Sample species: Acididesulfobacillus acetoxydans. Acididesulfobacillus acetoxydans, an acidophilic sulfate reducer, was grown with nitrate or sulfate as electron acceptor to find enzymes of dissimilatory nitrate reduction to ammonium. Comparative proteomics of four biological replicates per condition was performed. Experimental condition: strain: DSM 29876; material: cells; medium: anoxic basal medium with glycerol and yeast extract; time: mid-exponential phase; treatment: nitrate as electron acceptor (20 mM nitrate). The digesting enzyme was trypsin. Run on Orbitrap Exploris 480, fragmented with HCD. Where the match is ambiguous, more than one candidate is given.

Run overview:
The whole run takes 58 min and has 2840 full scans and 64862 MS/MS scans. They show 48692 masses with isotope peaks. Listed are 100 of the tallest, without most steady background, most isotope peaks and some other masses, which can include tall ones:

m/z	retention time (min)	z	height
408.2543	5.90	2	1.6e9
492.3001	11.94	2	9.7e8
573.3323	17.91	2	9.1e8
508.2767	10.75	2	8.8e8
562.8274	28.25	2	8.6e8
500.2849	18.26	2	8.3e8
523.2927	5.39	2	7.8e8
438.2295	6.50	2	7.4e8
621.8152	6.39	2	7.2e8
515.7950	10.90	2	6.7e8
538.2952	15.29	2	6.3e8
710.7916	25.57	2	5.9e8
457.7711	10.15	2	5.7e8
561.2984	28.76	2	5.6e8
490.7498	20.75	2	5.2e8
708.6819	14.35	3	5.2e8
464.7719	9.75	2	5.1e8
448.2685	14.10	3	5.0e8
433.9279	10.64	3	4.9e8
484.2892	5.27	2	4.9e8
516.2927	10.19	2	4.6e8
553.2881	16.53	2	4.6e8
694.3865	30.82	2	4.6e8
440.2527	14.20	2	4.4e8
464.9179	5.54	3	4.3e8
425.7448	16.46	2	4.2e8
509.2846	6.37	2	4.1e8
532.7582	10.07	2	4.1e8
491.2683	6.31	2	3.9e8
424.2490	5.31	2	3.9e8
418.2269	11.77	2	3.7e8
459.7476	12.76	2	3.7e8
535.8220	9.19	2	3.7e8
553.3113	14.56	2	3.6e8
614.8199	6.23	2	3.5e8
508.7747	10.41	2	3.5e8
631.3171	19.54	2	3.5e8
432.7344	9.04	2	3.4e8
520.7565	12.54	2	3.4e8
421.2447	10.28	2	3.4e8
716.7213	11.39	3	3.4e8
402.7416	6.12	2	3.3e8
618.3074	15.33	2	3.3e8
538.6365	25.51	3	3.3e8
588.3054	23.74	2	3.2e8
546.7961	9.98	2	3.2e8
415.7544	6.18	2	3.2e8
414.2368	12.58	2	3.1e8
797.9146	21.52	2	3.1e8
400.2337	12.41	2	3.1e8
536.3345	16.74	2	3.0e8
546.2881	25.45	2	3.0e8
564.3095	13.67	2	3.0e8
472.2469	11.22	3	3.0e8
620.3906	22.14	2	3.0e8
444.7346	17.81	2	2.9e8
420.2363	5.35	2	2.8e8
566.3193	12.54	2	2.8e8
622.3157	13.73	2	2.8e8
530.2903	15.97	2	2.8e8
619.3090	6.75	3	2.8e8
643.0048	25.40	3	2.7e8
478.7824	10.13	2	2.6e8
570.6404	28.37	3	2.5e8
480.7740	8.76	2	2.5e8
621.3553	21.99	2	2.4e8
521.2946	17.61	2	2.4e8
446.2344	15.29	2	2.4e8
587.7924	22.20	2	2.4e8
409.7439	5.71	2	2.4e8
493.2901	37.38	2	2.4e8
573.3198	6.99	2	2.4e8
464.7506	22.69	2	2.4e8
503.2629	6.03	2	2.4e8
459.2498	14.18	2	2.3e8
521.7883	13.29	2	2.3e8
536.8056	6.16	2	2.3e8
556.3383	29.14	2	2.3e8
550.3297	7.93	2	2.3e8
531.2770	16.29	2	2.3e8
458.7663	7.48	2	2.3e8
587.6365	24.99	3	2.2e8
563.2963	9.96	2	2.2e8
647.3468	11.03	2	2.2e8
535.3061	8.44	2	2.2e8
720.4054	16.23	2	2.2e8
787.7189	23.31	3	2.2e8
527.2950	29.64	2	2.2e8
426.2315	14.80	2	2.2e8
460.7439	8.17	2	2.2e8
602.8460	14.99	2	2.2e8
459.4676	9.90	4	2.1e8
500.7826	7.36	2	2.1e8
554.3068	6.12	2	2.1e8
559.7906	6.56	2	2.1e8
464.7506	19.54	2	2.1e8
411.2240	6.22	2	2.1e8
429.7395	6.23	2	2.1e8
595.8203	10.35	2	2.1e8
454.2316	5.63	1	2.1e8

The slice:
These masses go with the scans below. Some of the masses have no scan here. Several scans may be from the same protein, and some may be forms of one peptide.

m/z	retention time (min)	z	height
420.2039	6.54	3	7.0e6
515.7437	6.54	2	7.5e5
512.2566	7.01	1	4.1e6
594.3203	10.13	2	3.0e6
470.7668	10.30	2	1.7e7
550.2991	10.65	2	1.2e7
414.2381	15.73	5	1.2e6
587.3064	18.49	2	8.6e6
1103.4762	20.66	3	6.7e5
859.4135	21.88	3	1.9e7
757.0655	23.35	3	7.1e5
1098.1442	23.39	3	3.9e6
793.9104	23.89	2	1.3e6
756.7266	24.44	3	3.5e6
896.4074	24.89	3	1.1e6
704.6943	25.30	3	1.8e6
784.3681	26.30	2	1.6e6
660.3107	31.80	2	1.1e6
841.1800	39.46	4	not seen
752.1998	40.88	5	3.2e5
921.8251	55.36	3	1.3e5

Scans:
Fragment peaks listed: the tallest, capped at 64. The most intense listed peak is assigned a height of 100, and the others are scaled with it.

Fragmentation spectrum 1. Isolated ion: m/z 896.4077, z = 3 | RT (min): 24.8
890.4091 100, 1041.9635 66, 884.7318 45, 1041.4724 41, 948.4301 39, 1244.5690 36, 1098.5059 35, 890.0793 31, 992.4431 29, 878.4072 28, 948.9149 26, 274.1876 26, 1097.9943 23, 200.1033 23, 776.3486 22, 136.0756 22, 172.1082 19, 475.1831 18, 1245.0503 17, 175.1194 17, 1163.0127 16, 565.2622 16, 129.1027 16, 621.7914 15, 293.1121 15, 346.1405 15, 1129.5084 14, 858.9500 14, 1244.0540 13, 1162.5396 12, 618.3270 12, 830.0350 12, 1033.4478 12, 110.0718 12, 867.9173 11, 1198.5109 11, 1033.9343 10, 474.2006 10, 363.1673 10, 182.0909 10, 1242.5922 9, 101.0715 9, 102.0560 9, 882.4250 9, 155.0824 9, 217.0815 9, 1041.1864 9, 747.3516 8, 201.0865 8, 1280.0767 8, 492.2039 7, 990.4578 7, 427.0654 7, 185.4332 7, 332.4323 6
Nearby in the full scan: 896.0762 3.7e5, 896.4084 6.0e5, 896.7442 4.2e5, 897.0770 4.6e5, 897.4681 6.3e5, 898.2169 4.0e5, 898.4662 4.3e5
Proposed sequence: QAYELWNTEHGDLHNMESGAEVR picked at isotope +1 (confidence 75%); or QAYELWN(+0.98)TEHGDLHNMESGAEVR (confidence 15%)
Source protein: Glycosyl transferase, family 1 (DEACI_0195, A0A8S0W677)
Ions assigned (best match): [(175.1194, "y1"), (274.1876, "y2"), (618.3270, "y6"), (747.3516, "y7"), (878.4072, "y8"), (992.4431, "y9"), (1129.5084, "y10"), (565.2622, "y10++"), (1242.5922, "y11"), (621.7914, "y11++"), (776.3486, "y14++"), (948.4301, "y17++"), (1041.4724, "y18++"), (1097.9943, "y19++"), (1162.5396, "y20++"), (1244.0540, "y21++"), (200.1033, "b2"), (363.1673, "b3"), (492.2039, "b4"), (182.0909, "b2-H2O"), (346.1405, "b3-NH3"), (474.2006, "b4-H2O"), (475.1831, "b4-NH3"), (1198.5109, "b21-NH3++"), (101.0715, "a1"), (172.1082, "a2"), (890.0793, "p-H2O+++"), (890.4091, "p-NH3+++"), (201.0865, "internal AE"), (217.0815, "internal ES"), (293.1121, "internal YE"), (102.0560, "imm. E"), (110.0718, "imm. H"), (136.0756, "imm. Y")]

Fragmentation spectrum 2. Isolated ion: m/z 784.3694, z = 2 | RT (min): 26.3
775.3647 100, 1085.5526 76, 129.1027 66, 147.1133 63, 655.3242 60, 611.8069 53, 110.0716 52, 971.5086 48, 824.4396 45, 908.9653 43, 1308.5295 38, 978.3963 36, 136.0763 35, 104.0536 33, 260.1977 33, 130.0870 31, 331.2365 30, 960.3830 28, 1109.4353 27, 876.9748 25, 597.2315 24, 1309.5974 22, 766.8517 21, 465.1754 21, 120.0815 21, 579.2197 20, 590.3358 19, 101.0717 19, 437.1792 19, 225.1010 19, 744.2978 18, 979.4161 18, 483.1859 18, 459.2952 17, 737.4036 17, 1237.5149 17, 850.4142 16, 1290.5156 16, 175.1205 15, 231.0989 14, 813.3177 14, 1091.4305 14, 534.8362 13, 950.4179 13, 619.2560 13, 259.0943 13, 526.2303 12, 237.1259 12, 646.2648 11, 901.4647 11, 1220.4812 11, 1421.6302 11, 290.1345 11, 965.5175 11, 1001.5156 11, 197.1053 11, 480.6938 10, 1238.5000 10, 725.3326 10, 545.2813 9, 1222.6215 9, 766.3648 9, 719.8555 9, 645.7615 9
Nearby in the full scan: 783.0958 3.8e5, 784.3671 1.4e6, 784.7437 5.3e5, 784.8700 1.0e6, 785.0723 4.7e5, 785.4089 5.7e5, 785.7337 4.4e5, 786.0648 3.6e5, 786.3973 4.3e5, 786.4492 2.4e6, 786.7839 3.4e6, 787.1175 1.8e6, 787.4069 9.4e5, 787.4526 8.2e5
Proposed sequence: EESHNFSFMQAIK (confidence 99%)
Source protein: Catalase (DEACI_1296, A0A8S0VWA6)
Ions assigned: [(147.1133, "y1"), (260.1977, "y2"), (331.2365, "y3"), (459.2952, "y4"), (590.3358, "y5"), (737.4036, "y6"), (824.4396, "y7"), (971.5086, "y8"), (1085.5526, "y9"), (1222.6215, "y10"), (611.8069, "y10++"), (655.3242, "y11++"), (719.8555, "y12++"), (259.0943, "b2"), (483.1859, "b4"), (597.2315, "b5"), (744.2978, "b6"), (978.3963, "b8"), (1109.4353, "b9"), (1237.5149, "b10"), (619.2560, "b10++"), (1308.5295, "b11"), (1421.6302, "b12"), (129.1027, "y1-H2O"), (130.0870, "y1-NH3"), (465.1754, "b4-H2O"), (579.2197, "b5-H2O"), (813.3177, "b7-H2O"), (960.3830, "b8-H2O"), (480.6938, "b8-H2O++"), (1091.4305, "b9-H2O"), (1220.4812, "b10-NH3"), (1290.5156, "b11-H2O"), (645.7615, "b11-H2O++"), (646.2648, "b11-NH3++"), (231.0989, "a2"), (775.3647, "p-H2O++"), (197.1053, "internal SH-CO"), (225.1010, "internal SH"), (101.0717, "imm. Q"), (104.0536, "imm. M"), (110.0716, "imm. H"), (120.0815, "imm. F")]

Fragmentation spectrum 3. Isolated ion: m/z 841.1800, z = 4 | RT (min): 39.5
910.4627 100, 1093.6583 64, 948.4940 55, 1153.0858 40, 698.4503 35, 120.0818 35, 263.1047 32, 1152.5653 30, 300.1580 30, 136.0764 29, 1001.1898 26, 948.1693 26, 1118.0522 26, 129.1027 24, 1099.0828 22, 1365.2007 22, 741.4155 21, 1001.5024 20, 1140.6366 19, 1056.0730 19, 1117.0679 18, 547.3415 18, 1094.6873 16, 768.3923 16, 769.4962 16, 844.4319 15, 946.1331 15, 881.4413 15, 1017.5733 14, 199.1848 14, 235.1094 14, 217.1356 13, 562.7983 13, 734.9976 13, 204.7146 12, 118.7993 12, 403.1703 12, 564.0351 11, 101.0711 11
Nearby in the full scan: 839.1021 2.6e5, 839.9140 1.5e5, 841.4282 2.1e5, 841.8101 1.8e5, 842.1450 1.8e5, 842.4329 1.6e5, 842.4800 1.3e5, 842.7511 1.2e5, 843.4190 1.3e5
Proposed sequence: FDVSALPTQVAGEVKDFQPENWLDRKESR (confidence 60%)
Source protein: 3-oxoacyl-[acyl-carrier-protein] synthase 2 (DEACI_0867, A0A8S0WQM3), if the peptide is right
Ions assigned: [(1117.0679, "y18++"), (1152.5653, "y19++"), (844.4319, "y21+++"), (1365.2007, "y23++"), (910.4627, "y23+++"), (948.1693, "y24+++"), (263.1047, "b2"), (948.4940, "b25+++"), (235.1094, "a2"), (101.0711, "imm. Q"), (120.0818, "imm. F")]

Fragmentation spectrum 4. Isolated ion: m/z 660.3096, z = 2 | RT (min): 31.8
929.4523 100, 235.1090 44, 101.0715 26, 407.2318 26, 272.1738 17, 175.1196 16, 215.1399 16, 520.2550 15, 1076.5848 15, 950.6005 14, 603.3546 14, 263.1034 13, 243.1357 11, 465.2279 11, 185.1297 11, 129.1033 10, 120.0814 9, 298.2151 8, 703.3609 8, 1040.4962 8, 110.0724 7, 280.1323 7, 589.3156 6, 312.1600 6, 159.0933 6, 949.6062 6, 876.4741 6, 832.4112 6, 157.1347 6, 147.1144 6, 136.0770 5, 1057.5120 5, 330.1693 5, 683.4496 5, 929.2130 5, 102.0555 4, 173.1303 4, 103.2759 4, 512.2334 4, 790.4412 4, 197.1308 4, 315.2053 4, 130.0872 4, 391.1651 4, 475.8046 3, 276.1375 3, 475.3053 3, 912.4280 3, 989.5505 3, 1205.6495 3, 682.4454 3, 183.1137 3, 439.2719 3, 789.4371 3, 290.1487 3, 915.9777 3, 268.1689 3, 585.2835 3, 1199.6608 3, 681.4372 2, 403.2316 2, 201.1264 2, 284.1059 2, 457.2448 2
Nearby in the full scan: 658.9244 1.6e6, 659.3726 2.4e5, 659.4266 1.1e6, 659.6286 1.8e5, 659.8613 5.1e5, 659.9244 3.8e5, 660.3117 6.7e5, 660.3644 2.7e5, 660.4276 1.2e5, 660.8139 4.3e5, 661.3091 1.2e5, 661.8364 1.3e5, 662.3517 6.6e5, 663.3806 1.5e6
Proposed sequence: DFQPENWLDR (confidence 99%)
Source protein: 3-oxoacyl-[acyl-carrier-protein] synthase 2 (DEACI_0867, A0A8S0WQM3)
Ions assigned: [(175.1196, "y1"), (290.1487, "y2"), (403.2316, "y3"), (589.3156, "y4"), (703.3609, "y5"), (832.4112, "y6"), (929.4523, "y7"), (465.2279, "y7++"), (1057.5120, "y8"), (263.1034, "b2"), (391.1651, "b3"), (912.4280, "y7-NH3"), (1040.4962, "y8-NH3"), (520.2550, "y8-H2O++"), (235.1090, "a2"), (276.1375, "internal FQ"), (101.0715, "imm. Q"), (102.0555, "imm. E"), (120.0814, "imm. F"), (159.0933, "imm. W")]
Likely also present: LESLSWPVPYK (2+), giving y1 147.1144, b2 243.1357, b3 330.1693, y3 407.2318, y5 603.3546, y6 789.4371, y8 989.5505, y9 1076.5848

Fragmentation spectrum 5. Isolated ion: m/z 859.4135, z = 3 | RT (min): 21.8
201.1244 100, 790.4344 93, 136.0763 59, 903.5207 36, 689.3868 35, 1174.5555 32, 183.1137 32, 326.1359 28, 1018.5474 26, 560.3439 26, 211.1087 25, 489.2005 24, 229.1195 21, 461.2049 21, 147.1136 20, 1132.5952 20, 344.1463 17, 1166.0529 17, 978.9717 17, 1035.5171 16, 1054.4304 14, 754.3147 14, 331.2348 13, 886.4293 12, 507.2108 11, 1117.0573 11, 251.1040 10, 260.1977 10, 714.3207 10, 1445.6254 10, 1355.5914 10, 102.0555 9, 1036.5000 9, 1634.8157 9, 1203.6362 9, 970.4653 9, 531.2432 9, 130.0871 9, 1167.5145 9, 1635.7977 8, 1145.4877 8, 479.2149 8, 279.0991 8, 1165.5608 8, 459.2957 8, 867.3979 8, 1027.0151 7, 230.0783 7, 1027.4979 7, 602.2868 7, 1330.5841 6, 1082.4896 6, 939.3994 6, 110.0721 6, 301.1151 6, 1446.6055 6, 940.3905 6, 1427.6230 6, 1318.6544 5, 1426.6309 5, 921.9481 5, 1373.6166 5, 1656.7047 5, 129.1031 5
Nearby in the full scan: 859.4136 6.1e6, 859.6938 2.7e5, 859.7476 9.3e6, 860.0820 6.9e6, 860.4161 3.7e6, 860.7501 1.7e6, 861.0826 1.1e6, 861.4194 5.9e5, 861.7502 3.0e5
Proposed sequence: EVDYINAHGTGTDANDLTETQAIK (confidence 99%)
Source protein: 3-oxoacyl-[acyl-carrier-protein] synthase 2 (DEACI_0867, A0A8S0WQM3)
Ions assigned: [(147.1136, "y1"), (260.1977, "y2"), (331.2348, "y3"), (459.2957, "y4"), (560.3439, "y5"), (689.3868, "y6"), (790.4344, "y7"), (903.5207, "y8"), (1018.5474, "y9"), (1132.5952, "y10"), (1203.6362, "y11"), (1318.6544, "y12"), (1634.8157, "y16"), (886.4293, "y17++"), (921.9481, "y18++"), (978.9717, "y19++"), (1035.5171, "y20++"), (1117.0573, "y21++"), (1174.5555, "y22++"), (229.1195, "b2"), (344.1463, "b3"), (507.2108, "b4"), (1373.6166, "b13"), (129.1031, "y1-H2O"), (130.0871, "y1-NH3"), (970.4653, "y19-NH3++"), (1165.5608, "y22-H2O++"), (1166.0529, "y22-NH3++"), (211.1087, "b2-H2O"), (326.1359, "b3-H2O"), (489.2005, "b4-H2O"), (602.2868, "b5-H2O"), (1082.4896, "b10-H2O"), (1355.5914, "b13-H2O"), (1426.6309, "b14-H2O"), (1427.6230, "b14-NH3"), (714.3207, "b14-NH3++"), (1656.7047, "b16-NH3"), (102.0555, "a1"), (201.1244, "a2"), (479.2149, "a4"), (230.0783, "internal ND"), (251.1040, "internal DY-CO"), (279.0991, "internal DY"), (301.1151, "internal DAN"), (110.0721, "imm. H"), (136.0763, "imm. Y")]

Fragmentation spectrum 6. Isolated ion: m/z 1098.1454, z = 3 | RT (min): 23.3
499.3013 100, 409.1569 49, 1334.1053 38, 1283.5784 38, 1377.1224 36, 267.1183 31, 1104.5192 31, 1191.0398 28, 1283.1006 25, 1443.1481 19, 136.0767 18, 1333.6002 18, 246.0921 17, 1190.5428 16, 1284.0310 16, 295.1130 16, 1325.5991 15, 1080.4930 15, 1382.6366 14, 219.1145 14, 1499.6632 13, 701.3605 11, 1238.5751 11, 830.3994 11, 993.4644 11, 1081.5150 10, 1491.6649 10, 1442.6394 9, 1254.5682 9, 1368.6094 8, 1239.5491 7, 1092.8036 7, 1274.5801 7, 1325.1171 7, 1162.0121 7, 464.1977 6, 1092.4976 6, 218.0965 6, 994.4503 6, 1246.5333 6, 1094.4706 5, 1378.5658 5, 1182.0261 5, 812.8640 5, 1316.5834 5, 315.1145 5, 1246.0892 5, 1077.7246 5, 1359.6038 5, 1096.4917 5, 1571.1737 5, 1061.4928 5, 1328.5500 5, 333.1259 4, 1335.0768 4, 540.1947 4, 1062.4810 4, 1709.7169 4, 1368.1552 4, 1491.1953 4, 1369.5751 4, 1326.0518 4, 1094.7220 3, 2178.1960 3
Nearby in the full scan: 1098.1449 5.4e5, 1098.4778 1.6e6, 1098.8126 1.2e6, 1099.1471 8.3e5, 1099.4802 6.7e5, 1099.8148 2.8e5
Proposed sequence: YMNMSTGQGDSRGPWNQGSGTSYESDPNLR (confidence 99%)
Source protein: Catalase (DEACI_1296, A0A8S0VWA6)
Ions assigned: [(499.3013, "y4"), (701.3605, "y6"), (830.3994, "y7"), (993.4644, "y8"), (1080.4930, "y9"), (1238.5751, "y11"), (1325.5991, "y12"), (1382.6366, "y13"), (812.8640, "y15++"), (1104.5192, "y20++"), (1162.0121, "y21++"), (1190.5428, "y22++"), (1254.5682, "y23++"), (1283.1006, "y24++"), (1333.6002, "y25++"), (1377.1224, "y26++"), (1442.6394, "y27++"), (1499.6632, "y28++"), (295.1130, "b2"), (409.1569, "b3"), (540.1947, "b4"), (1328.5500, "b12"), (1062.4810, "y9-H2O"), (1182.0261, "y22-NH3++"), (1274.5801, "y24-NH3++"), (1368.6094, "y26-NH3++"), (267.1183, "a2"), (218.0965, "internal MN-CO"), (246.0921, "internal MN"), (315.1145, "internal NMS-H2O"), (333.1259, "internal NMS"), (136.0767, "imm. Y"), (1191.0398, "y22++ isotope"), (1334.1053, "y25++ isotope"), (1443.1481, "y27++ isotope")]

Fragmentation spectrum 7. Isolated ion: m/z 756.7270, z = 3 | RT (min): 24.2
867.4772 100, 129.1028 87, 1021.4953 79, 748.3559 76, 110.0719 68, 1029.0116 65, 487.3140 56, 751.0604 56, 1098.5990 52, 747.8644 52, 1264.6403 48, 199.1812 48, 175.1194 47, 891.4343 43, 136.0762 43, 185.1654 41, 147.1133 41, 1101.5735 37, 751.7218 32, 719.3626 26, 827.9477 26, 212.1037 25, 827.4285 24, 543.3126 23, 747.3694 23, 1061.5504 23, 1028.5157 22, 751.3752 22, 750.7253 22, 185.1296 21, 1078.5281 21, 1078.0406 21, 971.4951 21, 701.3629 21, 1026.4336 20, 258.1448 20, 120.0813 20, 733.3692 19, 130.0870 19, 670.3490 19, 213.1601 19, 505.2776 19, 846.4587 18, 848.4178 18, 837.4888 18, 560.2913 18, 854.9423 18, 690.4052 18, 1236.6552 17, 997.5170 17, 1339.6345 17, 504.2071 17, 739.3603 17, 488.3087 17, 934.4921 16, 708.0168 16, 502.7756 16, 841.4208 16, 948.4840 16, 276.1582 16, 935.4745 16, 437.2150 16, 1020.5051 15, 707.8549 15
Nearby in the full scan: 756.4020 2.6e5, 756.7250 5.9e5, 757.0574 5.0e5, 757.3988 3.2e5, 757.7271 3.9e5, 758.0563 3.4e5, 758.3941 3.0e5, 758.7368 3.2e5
Proposed sequence: RYNGIEASPLYHPPLHFEK (confidence 90%)
Source protein: Glycosyl transferase, family 1 (DEACI_0195, A0A8S0W677)
Ions assigned: [(147.1133, "y1"), (276.1582, "y2"), (560.2913, "y4"), (867.4772, "y7"), (502.7756, "y8++"), (733.3692, "b6"), (891.4343, "b8"), (1101.5735, "b10"), (1264.6403, "b11"), (701.3629, "b12++"), (854.9423, "b15++"), (1061.5504, "b18++"), (129.1028, "y1-H2O"), (130.0870, "y1-NH3"), (258.1448, "y2-H2O"), (437.2150, "b8-H2O++"), (750.7253, "p-H2O+++"), (751.0604, "p-NH3+++"), (110.0719, "imm. H"), (120.0813, "imm. F"), (136.0762, "imm. Y")]

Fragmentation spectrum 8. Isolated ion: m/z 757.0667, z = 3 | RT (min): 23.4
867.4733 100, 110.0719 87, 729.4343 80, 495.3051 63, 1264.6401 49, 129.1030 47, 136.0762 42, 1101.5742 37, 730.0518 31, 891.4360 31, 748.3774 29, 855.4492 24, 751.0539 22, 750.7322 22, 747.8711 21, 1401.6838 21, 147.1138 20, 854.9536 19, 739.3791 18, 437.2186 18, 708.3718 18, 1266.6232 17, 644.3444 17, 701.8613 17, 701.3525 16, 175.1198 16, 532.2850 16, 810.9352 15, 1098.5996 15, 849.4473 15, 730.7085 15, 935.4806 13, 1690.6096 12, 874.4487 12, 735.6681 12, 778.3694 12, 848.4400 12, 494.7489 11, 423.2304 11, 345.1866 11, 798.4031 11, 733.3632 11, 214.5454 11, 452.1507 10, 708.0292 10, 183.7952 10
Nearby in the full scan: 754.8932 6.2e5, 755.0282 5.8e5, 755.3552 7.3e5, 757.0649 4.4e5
Proposed sequence: RYNGIEASPLYHPPLHFEK picked at isotope +1 (confidence 99%)
Source protein: Glycosyl transferase, family 1 (DEACI_0195, A0A8S0W677)
Ions assigned: [(147.1138, "y1"), (423.2304, "y3"), (867.4733, "y7"), (733.3632, "b6"), (891.4360, "b8"), (494.7489, "b9++"), (1101.5742, "b10"), (1264.6401, "b11"), (1401.6838, "b12"), (701.3525, "b12++"), (798.4031, "b14++"), (854.9536, "b15++"), (129.1030, "y1-H2O"), (437.2186, "b8-H2O++"), (750.7322, "p-H2O+++"), (751.0539, "p-NH3+++"), (110.0719, "imm. H"), (136.0762, "imm. Y"), (855.4492, "b15++ isotope")]

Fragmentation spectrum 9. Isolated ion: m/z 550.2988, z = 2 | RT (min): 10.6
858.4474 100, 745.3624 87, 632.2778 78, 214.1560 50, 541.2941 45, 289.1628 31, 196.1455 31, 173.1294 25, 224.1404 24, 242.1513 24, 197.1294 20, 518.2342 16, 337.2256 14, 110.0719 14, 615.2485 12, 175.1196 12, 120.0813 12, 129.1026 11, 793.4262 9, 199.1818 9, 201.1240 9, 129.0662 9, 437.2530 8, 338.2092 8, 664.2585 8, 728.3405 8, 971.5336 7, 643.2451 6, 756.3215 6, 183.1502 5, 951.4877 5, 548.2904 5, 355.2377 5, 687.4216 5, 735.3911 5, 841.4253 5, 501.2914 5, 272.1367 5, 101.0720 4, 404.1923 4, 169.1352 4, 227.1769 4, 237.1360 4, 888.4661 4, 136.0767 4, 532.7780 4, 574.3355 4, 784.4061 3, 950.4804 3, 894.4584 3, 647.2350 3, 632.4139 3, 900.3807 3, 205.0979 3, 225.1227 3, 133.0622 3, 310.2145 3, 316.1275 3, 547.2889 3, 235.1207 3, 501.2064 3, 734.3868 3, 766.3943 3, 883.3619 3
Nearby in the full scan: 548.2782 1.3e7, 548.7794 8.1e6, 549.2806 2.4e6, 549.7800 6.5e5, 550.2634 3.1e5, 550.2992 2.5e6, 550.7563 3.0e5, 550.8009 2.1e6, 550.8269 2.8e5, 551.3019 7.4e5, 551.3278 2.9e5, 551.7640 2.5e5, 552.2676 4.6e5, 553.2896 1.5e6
Proposed sequence: QIIINNDNR (confidence 99%)
Source protein: Glycosyl transferase, family 1 (DEACI_0195, A0A8S0W677)
Ions assigned: [(175.1196, "y1"), (289.1628, "y2"), (404.1923, "y3"), (518.2342, "y4"), (632.2778, "y5"), (745.3624, "y6"), (858.4474, "y7"), (971.5336, "y8"), (242.1513, "b2"), (355.2377, "b3"), (272.1367, "y2-NH3"), (501.2064, "y4-NH3"), (615.2485, "y5-NH3"), (728.3405, "y6-NH3"), (841.4253, "y7-NH3"), (224.1404, "b2-H2O"), (225.1227, "b2-NH3"), (337.2256, "b3-H2O"), (338.2092, "b3-NH3"), (793.4262, "b7-H2O"), (101.0720, "a1"), (214.1560, "a2"), (541.2941, "p-H2O++"), (199.1818, "internal II-CO"), (227.1769, "internal II")]

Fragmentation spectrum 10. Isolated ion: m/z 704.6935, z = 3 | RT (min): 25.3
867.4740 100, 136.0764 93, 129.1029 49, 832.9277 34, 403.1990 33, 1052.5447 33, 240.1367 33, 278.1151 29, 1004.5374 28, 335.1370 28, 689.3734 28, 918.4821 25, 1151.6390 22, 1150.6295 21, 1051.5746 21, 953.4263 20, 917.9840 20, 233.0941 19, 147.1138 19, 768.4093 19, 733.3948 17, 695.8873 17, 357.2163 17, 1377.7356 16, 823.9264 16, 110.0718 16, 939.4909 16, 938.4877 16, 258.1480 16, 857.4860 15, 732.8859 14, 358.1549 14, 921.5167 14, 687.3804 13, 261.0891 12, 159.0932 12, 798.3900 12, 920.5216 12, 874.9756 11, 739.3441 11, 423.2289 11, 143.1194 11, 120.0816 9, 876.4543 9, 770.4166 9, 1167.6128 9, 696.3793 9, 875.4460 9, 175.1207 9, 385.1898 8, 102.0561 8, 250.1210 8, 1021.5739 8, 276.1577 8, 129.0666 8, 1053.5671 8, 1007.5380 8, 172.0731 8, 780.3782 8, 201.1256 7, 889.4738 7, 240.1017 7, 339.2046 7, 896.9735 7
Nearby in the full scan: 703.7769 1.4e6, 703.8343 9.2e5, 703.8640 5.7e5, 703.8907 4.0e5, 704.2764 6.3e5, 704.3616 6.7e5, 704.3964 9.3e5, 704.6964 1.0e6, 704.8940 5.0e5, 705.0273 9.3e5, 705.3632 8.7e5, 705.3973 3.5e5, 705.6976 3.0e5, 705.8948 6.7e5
Against scan 7, the neutral mass is about 156.10 Da lighter. Shared peaks include scan 7's y1, y2 and y7.
Proposed sequence: YNGIEASPLYHPPLHFEK (confidence 99%)
Source protein: Glycosyl transferase, family 1 (DEACI_0195, A0A8S0W677)
Ions assigned: [(147.1138, "y1"), (276.1577, "y2"), (423.2289, "y3"), (770.4166, "y6"), (867.4740, "y7"), (1004.5374, "y8"), (1167.6128, "y9"), (1377.7356, "y11"), (689.3734, "y11++"), (732.8859, "y12++"), (768.4093, "y13++"), (832.9277, "y14++"), (889.4738, "y15++"), (917.9840, "y16++"), (278.1151, "b2"), (335.1370, "b3"), (129.1029, "y1-H2O"), (258.1480, "y2-H2O"), (823.9264, "y14-H2O++"), (261.0891, "b2-NH3"), (250.1210, "a2"), (172.0731, "internal NG"), (102.0561, "imm. E"), (110.0718, "imm. H"), (120.0816, "imm. F"), (136.0764, "imm. Y"), (918.4821, "y16++ isotope")]

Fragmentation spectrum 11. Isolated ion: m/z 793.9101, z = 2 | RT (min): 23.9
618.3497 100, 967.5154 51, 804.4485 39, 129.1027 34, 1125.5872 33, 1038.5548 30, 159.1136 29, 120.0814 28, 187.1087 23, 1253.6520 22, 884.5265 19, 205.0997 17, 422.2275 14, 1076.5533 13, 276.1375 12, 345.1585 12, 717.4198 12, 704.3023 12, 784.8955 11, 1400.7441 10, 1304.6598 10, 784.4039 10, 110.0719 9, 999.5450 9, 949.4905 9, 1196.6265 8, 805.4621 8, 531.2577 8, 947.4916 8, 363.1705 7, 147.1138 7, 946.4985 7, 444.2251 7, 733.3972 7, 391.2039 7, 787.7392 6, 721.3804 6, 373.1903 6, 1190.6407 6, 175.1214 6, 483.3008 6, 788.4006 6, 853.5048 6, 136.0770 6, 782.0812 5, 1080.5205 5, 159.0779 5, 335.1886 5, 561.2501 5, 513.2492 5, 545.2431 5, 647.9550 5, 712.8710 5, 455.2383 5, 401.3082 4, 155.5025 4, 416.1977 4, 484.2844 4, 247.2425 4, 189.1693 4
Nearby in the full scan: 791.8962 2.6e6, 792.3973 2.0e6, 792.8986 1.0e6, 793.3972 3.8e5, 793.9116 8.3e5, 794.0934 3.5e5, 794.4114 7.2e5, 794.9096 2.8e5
Proposed sequence: SVFGASAYSVPVSSTK (confidence 99%)
Source protein: 3-oxoacyl-[acyl-carrier-protein] synthase 2 (DEACI_0867, A0A8S0WQM3)
Ions assigned: [(147.1138, "y1"), (422.2275, "y4"), (618.3497, "y6"), (717.4198, "y7"), (804.4485, "y8"), (967.5154, "y9"), (1038.5548, "y10"), (1125.5872, "y11"), (1196.6265, "y12"), (1253.6520, "y13"), (187.1087, "b2"), (391.2039, "b4"), (129.1027, "y1-H2O"), (373.1903, "b4-H2O"), (444.2251, "b5-H2O"), (531.2577, "b6-H2O"), (159.1136, "a2"), (159.0779, "internal AS"), (205.0997, "internal FG"), (276.1375, "internal FGA"), (363.1705, "internal FGAS"), (120.0814, "imm. F"), (136.0770, "imm. Y")]

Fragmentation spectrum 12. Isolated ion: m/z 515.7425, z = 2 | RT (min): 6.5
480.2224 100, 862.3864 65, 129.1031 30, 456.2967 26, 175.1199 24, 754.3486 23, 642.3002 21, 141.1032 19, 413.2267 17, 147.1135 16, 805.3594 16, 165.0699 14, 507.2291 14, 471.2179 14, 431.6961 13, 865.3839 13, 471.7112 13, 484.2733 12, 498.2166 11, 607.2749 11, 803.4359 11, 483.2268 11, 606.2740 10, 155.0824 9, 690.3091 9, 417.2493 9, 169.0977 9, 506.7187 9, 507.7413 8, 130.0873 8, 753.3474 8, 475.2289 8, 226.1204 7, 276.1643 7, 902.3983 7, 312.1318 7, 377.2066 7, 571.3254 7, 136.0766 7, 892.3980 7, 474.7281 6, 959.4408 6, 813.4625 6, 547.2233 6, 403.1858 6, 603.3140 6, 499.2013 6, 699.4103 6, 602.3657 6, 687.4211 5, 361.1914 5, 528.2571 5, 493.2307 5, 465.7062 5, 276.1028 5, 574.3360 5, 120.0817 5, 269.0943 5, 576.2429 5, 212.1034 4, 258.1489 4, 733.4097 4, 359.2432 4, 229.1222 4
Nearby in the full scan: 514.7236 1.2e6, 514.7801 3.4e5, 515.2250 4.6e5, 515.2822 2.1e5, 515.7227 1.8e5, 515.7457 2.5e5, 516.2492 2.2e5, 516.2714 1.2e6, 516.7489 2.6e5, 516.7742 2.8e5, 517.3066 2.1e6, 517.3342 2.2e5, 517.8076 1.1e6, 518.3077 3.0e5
Proposed sequence: APGYNDHTR (confidence 99%)
Source protein: Catalase (DEACI_1296, A0A8S0VWA6)
Ions assigned: [(175.1199, "y1"), (276.1643, "y2"), (413.2267, "y3"), (528.2571, "y4"), (642.3002, "y5"), (805.3594, "y6"), (403.1858, "y6++"), (862.3864, "y7"), (431.6961, "y7++"), (959.4408, "y8"), (480.2224, "y8++"), (169.0977, "b2"), (226.1204, "b3"), (471.2179, "y8-H2O++"), (471.7112, "y8-NH3++"), (141.1032, "a2"), (507.2291, "p-NH3++"), (155.0824, "internal PG"), (136.0766, "imm. Y")]

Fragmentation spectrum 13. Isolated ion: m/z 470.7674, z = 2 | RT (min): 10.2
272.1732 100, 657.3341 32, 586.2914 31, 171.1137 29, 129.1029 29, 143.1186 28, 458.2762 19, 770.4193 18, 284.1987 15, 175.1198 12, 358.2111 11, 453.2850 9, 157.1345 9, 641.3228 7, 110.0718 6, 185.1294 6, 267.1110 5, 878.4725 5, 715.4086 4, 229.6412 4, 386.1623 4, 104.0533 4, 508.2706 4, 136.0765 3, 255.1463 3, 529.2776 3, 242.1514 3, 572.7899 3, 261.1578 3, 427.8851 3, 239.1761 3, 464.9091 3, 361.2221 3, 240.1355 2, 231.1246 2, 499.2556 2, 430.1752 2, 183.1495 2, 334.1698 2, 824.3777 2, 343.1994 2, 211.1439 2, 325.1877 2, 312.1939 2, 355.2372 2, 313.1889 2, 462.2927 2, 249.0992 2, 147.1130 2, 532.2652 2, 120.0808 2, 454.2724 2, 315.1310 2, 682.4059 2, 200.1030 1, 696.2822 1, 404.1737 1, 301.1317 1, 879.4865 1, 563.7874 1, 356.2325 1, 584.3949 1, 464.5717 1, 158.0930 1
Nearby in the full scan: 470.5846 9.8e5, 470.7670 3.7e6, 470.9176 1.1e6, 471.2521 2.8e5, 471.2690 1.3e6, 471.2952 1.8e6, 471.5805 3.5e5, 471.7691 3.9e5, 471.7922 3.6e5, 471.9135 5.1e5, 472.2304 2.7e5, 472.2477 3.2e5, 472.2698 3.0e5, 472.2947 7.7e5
Proposed sequence: AVLAGAADPR (confidence 99%)
Source protein: Glycosyl transferase, family 1 (DEACI_0195, A0A8S0W677)
Ions assigned: [(175.1198, "y1"), (272.1732, "y2"), (529.2776, "y5"), (586.2914, "y6"), (657.3341, "y7"), (770.4193, "y8"), (171.1137, "b2"), (284.1987, "b3"), (355.2372, "b4"), (158.0930, "y1-NH3"), (255.1463, "y2-NH3"), (143.1186, "a2"), (157.1345, "internal LA-CO"), (185.1294, "internal LA"), (200.1030, "internal AGA"), (242.1514, "internal LAG"), (313.1889, "internal LAGA"), (315.1310, "internal GAAD")]
Likely also present: KHEHYEKPSVR (3+), giving y3 361.2221, y4 458.2762, b4 532.2652, y6 715.4086, b6 824.3777, y7 878.4725

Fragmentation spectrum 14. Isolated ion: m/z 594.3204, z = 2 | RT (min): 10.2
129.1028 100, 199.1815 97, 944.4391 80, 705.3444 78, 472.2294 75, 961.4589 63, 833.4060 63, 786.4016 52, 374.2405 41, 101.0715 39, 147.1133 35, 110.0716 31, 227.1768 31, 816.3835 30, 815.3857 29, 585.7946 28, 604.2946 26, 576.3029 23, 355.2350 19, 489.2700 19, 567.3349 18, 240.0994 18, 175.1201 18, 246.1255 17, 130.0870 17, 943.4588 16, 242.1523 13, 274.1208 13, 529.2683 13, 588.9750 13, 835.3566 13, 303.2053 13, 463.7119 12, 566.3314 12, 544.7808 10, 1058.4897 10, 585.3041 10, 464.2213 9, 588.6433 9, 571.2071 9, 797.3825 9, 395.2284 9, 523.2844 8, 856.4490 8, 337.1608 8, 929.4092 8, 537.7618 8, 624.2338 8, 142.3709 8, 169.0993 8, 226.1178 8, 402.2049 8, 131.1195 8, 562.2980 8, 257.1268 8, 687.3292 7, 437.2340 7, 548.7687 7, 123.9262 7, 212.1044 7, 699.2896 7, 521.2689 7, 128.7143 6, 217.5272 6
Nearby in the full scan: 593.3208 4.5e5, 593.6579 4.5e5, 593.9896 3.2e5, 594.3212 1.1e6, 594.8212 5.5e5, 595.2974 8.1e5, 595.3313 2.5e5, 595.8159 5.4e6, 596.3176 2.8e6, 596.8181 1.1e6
Proposed sequence: LLQQTDDAGVK (confidence 99%)
Source protein: Catalase (DEACI_1296, A0A8S0VWA6)
Ions assigned: [(147.1133, "y1"), (303.2053, "y3"), (374.2405, "y4"), (489.2700, "y5"), (604.2946, "y6"), (705.3444, "y7"), (833.4060, "y8"), (961.4589, "y9"), (227.1768, "b2"), (355.2350, "b3"), (129.1028, "y1-H2O"), (130.0870, "y1-NH3"), (687.3292, "y7-H2O"), (815.3857, "y8-H2O"), (816.3835, "y8-NH3"), (943.4588, "y9-H2O"), (944.4391, "y9-NH3"), (472.2294, "y9-H2O++"), (529.2683, "y10-NH3++"), (566.3314, "b5-H2O"), (797.3825, "b7-NH3"), (199.1815, "a2"), (242.1523, "internal LQ"), (257.1268, "internal QQ"), (101.0715, "imm. Q")]

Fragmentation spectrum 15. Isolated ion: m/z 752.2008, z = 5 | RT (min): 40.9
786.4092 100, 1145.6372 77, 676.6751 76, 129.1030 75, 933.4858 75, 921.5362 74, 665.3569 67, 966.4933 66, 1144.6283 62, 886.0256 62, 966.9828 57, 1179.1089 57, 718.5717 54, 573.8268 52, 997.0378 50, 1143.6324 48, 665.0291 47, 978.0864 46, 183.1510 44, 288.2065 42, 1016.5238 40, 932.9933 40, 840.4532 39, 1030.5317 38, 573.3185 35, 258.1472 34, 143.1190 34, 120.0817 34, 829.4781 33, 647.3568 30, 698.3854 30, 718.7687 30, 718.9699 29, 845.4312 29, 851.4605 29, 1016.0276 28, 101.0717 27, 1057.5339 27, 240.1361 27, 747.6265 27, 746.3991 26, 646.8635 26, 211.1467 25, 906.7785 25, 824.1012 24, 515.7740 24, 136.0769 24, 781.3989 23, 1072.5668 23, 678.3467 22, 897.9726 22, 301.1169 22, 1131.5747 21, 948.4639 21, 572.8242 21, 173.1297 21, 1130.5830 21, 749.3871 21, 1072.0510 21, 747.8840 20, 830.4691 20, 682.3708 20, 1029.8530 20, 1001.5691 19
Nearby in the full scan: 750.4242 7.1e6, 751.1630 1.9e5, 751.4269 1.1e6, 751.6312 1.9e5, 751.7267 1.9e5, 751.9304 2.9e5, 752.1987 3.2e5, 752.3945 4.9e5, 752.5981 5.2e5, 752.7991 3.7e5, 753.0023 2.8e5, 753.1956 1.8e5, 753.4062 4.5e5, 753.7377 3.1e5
Proposed sequence: SGIGPVTRFDVSALPTQVAGEVKDFQPENWLDRK (confidence 60%)
Source protein: 3-oxoacyl-[acyl-carrier-protein] synthase 2 (DEACI_0867, A0A8S0WQM3), if the peptide is right
Ions assigned: [(966.4933, "y16++"), (1016.0276, "y17++"), (1130.5830, "y19++"), (1179.1089, "y20++"), (786.4092, "y20+++"), (824.1012, "y21+++"), (258.1472, "b3"), (1030.5317, "b10"), (515.7740, "b10++"), (129.1030, "y1-H2O"), (240.1361, "b3-H2O"), (101.0717, "imm. Q"), (120.0817, "imm. F"), (1016.5238, "y17++ isotope")]

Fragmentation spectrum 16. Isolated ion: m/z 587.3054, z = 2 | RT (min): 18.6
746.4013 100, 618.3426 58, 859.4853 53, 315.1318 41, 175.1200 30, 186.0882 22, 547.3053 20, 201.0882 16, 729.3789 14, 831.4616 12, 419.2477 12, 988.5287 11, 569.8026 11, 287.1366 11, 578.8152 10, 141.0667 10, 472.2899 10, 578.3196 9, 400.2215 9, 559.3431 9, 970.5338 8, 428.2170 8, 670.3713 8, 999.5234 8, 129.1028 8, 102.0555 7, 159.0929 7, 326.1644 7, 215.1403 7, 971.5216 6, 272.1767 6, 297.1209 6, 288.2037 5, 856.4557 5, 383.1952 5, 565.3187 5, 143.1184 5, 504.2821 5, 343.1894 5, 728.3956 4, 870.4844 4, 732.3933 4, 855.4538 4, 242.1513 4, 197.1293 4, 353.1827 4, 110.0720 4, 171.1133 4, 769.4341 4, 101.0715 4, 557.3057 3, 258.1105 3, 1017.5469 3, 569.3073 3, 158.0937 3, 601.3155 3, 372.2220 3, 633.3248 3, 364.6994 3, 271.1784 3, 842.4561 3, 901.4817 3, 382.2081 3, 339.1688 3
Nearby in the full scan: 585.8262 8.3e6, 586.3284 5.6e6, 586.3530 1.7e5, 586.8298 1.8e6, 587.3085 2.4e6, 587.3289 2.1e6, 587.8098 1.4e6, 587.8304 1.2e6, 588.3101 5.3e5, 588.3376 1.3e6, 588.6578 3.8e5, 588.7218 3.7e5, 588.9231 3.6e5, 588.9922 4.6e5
Proposed sequence: GGAEIQAQMLR (confidence 90%)
Source protein: Glycosyl transferase, family 1 (DEACI_0195, A0A8S0W677)
Ions assigned: [(175.1200, "y1"), (288.2037, "y2"), (419.2477, "y3"), (547.3053, "y4"), (618.3426, "y5"), (746.4013, "y6"), (859.4853, "y7"), (988.5287, "y8"), (186.0882, "b3"), (315.1318, "b4"), (428.2170, "b5"), (271.1784, "y2-NH3"), (601.3155, "y5-NH3"), (729.3789, "y6-NH3"), (842.4561, "y7-NH3"), (297.1209, "b4-H2O"), (158.0937, "a3"), (287.1366, "a4"), (400.2215, "a5"), (201.0882, "internal AE"), (242.1513, "internal IQ"), (258.1105, "internal GAE"), (101.0715, "imm. Q"), (102.0555, "imm. E")]
Likely also present: WRVVEVTER (2+), giving b2 343.1894, y4 504.2821, y5 633.3248, b5 670.3713, y6 732.3933, y7 831.4616, b7 870.4844

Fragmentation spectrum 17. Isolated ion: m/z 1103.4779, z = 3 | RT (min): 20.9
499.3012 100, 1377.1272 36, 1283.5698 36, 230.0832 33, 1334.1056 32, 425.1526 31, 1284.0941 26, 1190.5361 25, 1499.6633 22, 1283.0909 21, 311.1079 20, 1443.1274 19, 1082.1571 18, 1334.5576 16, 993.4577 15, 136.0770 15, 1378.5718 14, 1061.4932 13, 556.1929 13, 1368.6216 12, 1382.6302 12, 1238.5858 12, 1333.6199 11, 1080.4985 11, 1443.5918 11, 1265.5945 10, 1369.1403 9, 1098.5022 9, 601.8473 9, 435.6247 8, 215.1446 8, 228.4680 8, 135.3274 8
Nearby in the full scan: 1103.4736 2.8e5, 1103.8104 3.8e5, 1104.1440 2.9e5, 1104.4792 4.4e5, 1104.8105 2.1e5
Relative to scan 6, the neutral mass is about 16.00 Da heavier. Recurring here: that scan's y9, y11, y13, y22++, y24++, y25++, y26++ and y28++. Shifted by that mass: that scan's b2 to 311.1079, b3 to 425.1526, b4 to 556.1929.
Proposed sequence: YM(+15.99)NMSTGQGDSRGPWNQGSGTSYESDPNLR (confidence 90%)
Source protein: Catalase (DEACI_1296, A0A8S0VWA6)
Ions assigned: [(499.3012, "y4"), (993.4577, "y8"), (1080.4985, "y9"), (1238.5858, "y11"), (1382.6302, "y13"), (1190.5361, "y22++"), (1283.0909, "y24++"), (1333.6199, "y25++"), (1377.1272, "y26++"), (1499.6633, "y28++"), (311.1079, "b2"), (425.1526, "b3"), (556.1929, "b4"), (1368.6216, "y26-NH3++"), (136.0770, "imm. Y")]

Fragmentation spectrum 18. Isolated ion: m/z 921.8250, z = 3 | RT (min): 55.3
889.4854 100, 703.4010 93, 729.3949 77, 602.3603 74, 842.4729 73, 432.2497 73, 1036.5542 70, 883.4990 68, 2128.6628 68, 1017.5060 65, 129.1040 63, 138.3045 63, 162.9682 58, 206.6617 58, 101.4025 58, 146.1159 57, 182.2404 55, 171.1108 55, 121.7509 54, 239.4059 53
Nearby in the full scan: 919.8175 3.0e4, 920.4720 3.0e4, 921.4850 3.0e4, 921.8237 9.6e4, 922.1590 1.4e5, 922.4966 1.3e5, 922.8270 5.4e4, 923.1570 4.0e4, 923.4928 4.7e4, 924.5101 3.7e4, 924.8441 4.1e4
Proposed sequence: AVITGMGVISPVGSSLEEFWTGLVEGK (confidence 90%)
Source protein: 3-oxoacyl-[acyl-carrier-protein] synthase 2 (DEACI_0867, A0A8S0WQM3)
Ions assigned: [(432.2497, "y4"), (602.3603, "y6"), (703.4010, "y7"), (889.4854, "y8"), (1036.5542, "y9"), (171.1108, "b2"), (729.3949, "b8"), (842.4729, "b9"), (129.1040, "y1-H2O")]

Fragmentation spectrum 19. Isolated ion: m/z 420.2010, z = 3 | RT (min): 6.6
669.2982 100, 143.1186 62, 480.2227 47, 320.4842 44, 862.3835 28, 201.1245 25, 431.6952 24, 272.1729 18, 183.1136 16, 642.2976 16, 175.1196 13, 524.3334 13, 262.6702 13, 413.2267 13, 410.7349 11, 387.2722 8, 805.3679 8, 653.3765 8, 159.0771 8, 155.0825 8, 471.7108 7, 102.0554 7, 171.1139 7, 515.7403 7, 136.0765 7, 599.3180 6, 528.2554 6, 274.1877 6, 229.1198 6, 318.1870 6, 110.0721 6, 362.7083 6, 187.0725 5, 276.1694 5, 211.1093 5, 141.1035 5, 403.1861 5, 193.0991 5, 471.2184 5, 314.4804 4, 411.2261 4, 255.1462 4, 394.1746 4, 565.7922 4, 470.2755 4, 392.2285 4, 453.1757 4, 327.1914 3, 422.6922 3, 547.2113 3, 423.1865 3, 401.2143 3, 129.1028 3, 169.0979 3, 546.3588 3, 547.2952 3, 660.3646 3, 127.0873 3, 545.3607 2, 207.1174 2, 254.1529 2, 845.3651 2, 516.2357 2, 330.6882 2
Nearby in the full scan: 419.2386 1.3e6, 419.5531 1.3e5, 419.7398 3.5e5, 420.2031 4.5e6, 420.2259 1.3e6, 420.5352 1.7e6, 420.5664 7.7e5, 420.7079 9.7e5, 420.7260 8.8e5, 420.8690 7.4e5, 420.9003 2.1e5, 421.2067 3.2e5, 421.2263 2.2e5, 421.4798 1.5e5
Against scan 12, the neutral mass is about 228.11 Da heavier. The two peak together, so the shorter may have broken off the longer in the ion source. Recurring here: scan 12's y3, y4, y5, y6, y6++, y7, y7++ and y8++.
Proposed sequence: EVAPGYNDHTR (confidence 99%)
Source protein: Catalase (DEACI_1296, A0A8S0VWA6)
Ions assigned: [(175.1196, "y1"), (276.1694, "y2"), (413.2267, "y3"), (207.1174, "y3++"), (528.2554, "y4"), (642.2976, "y5"), (805.3679, "y6"), (403.1861, "y6++"), (862.3835, "y7"), (431.6952, "y7++"), (480.2227, "y8++"), (320.4842, "y8+++"), (515.7403, "y9++"), (229.1198, "b2"), (394.1746, "y6-H2O++"), (845.3651, "y7-NH3"), (422.6922, "y7-H2O++"), (423.1865, "y7-NH3++"), (471.2184, "y8-H2O++"), (471.7108, "y8-NH3++"), (211.1093, "b2-H2O"), (102.0554, "a1"), (201.1245, "a2"), (110.0721, "imm. H"), (136.0765, "imm. Y")]
Likely also present: DAEHIVR (2+), giving b2 187.0725, y2 274.1877, y3 387.2722, b4 453.1757, y4 524.3334, y5 653.3765

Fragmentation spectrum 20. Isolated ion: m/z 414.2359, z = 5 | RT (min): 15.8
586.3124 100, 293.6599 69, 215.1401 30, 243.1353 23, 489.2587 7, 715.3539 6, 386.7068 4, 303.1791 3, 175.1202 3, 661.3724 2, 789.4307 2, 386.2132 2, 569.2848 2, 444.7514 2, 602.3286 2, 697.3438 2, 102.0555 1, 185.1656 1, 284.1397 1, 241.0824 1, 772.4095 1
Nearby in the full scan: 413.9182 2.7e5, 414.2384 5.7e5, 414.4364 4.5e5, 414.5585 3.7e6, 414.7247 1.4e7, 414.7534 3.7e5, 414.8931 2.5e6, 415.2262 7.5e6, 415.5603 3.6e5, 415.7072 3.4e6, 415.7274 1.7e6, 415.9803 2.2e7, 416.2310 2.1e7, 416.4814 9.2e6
Proposed sequence: none found

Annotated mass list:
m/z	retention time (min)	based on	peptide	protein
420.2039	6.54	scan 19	EVAPGYNDHTR	Catalase (A0A8S0VWA6)
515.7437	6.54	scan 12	APGYNDHTR	Catalase (A0A8S0VWA6)
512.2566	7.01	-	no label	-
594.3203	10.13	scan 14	LLQQTDDAGVK	Catalase (A0A8S0VWA6)
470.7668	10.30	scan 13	AVLAGAADPR	Glycosyl transferase, family 1 (A0A8S0W677)
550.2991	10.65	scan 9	QIIINNDNR	Glycosyl transferase, family 1 (A0A8S0W677)
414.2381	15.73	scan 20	no label	-
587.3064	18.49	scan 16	GGAEIQAQMLR	Glycosyl transferase, family 1 (A0A8S0W677)
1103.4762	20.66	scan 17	YM(+15.99)NMSTGQGDSRGPWNQGSGTSYESDPNLR	Catalase (A0A8S0VWA6)
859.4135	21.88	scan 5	EVDYINAHGTGTDANDLTETQAIK	3-oxoacyl-[acyl-carrier-protein] synthase 2 (A0A8S0WQM3)
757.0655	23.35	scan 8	RYNGIEASPLYHPPLHFEK picked at isotope +1	Glycosyl transferase, family 1 (A0A8S0W677)
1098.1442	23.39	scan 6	YMNMSTGQGDSRGPWNQGSGTSYESDPNLR	Catalase (A0A8S0VWA6)
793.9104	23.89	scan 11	SVFGASAYSVPVSSTK	3-oxoacyl-[acyl-carrier-protein] synthase 2 (A0A8S0WQM3)
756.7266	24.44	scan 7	RYNGIEASPLYHPPLHFEK	Glycosyl transferase, family 1 (A0A8S0W677)
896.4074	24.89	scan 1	QAYELWNTEHGDLHNMESGAEVR picked at isotope +1 (uncertain)	Glycosyl transferase, family 1 (A0A8S0W677)
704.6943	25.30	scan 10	YNGIEASPLYHPPLHFEK	Glycosyl transferase, family 1 (A0A8S0W677)
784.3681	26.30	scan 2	EESHNFSFMQAIK	Catalase (A0A8S0VWA6)
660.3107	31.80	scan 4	DFQPENWLDR	3-oxoacyl-[acyl-carrier-protein] synthase 2 (A0A8S0WQM3)
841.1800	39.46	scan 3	FDVSALPTQVAGEVKDFQPENWLDRKESR (uncertain)	3-oxoacyl-[acyl-carrier-protein] synthase 2 (A0A8S0WQM3), if the peptide is right
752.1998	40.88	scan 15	SGIGPVTRFDVSALPTQVAGEVKDFQPENWLDRK (uncertain)	3-oxoacyl-[acyl-carrier-protein] synthase 2 (A0A8S0WQM3), if the peptide is right
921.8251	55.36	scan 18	AVITGMGVISPVGSSLEEFWTGLVEGK	3-oxoacyl-[acyl-carrier-protein] synthase 2 (A0A8S0WQM3)

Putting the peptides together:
- Scans 1, 7, 8, 9, 10, 13 and 16: 6 peptides of Glycosyl transferase, family 1 (DEACI_0195, A0A8S0W677). These scans cover residues 15-25, 98-129, 150-168 and 206-215 of its 346 residues.
- Scans 2, 6, 12, 14, 17 and 19: 5 peptides of Catalase (DEACI_1296, A0A8S0VWA6). These scans cover residues 144-154, 164-176, 196-225 and 243-253 of its 266 residues.
- Scans 4, 5, 11 and 18: 4 peptides of 3-oxoacyl-[acyl-carrier-protein] synthase 2 (DEACI_0867, A0A8S0WQM3). These scans cover residues 5-31, 55-64 and 296-335 of its 414 residues. Scans 3 and 15 may belong here too.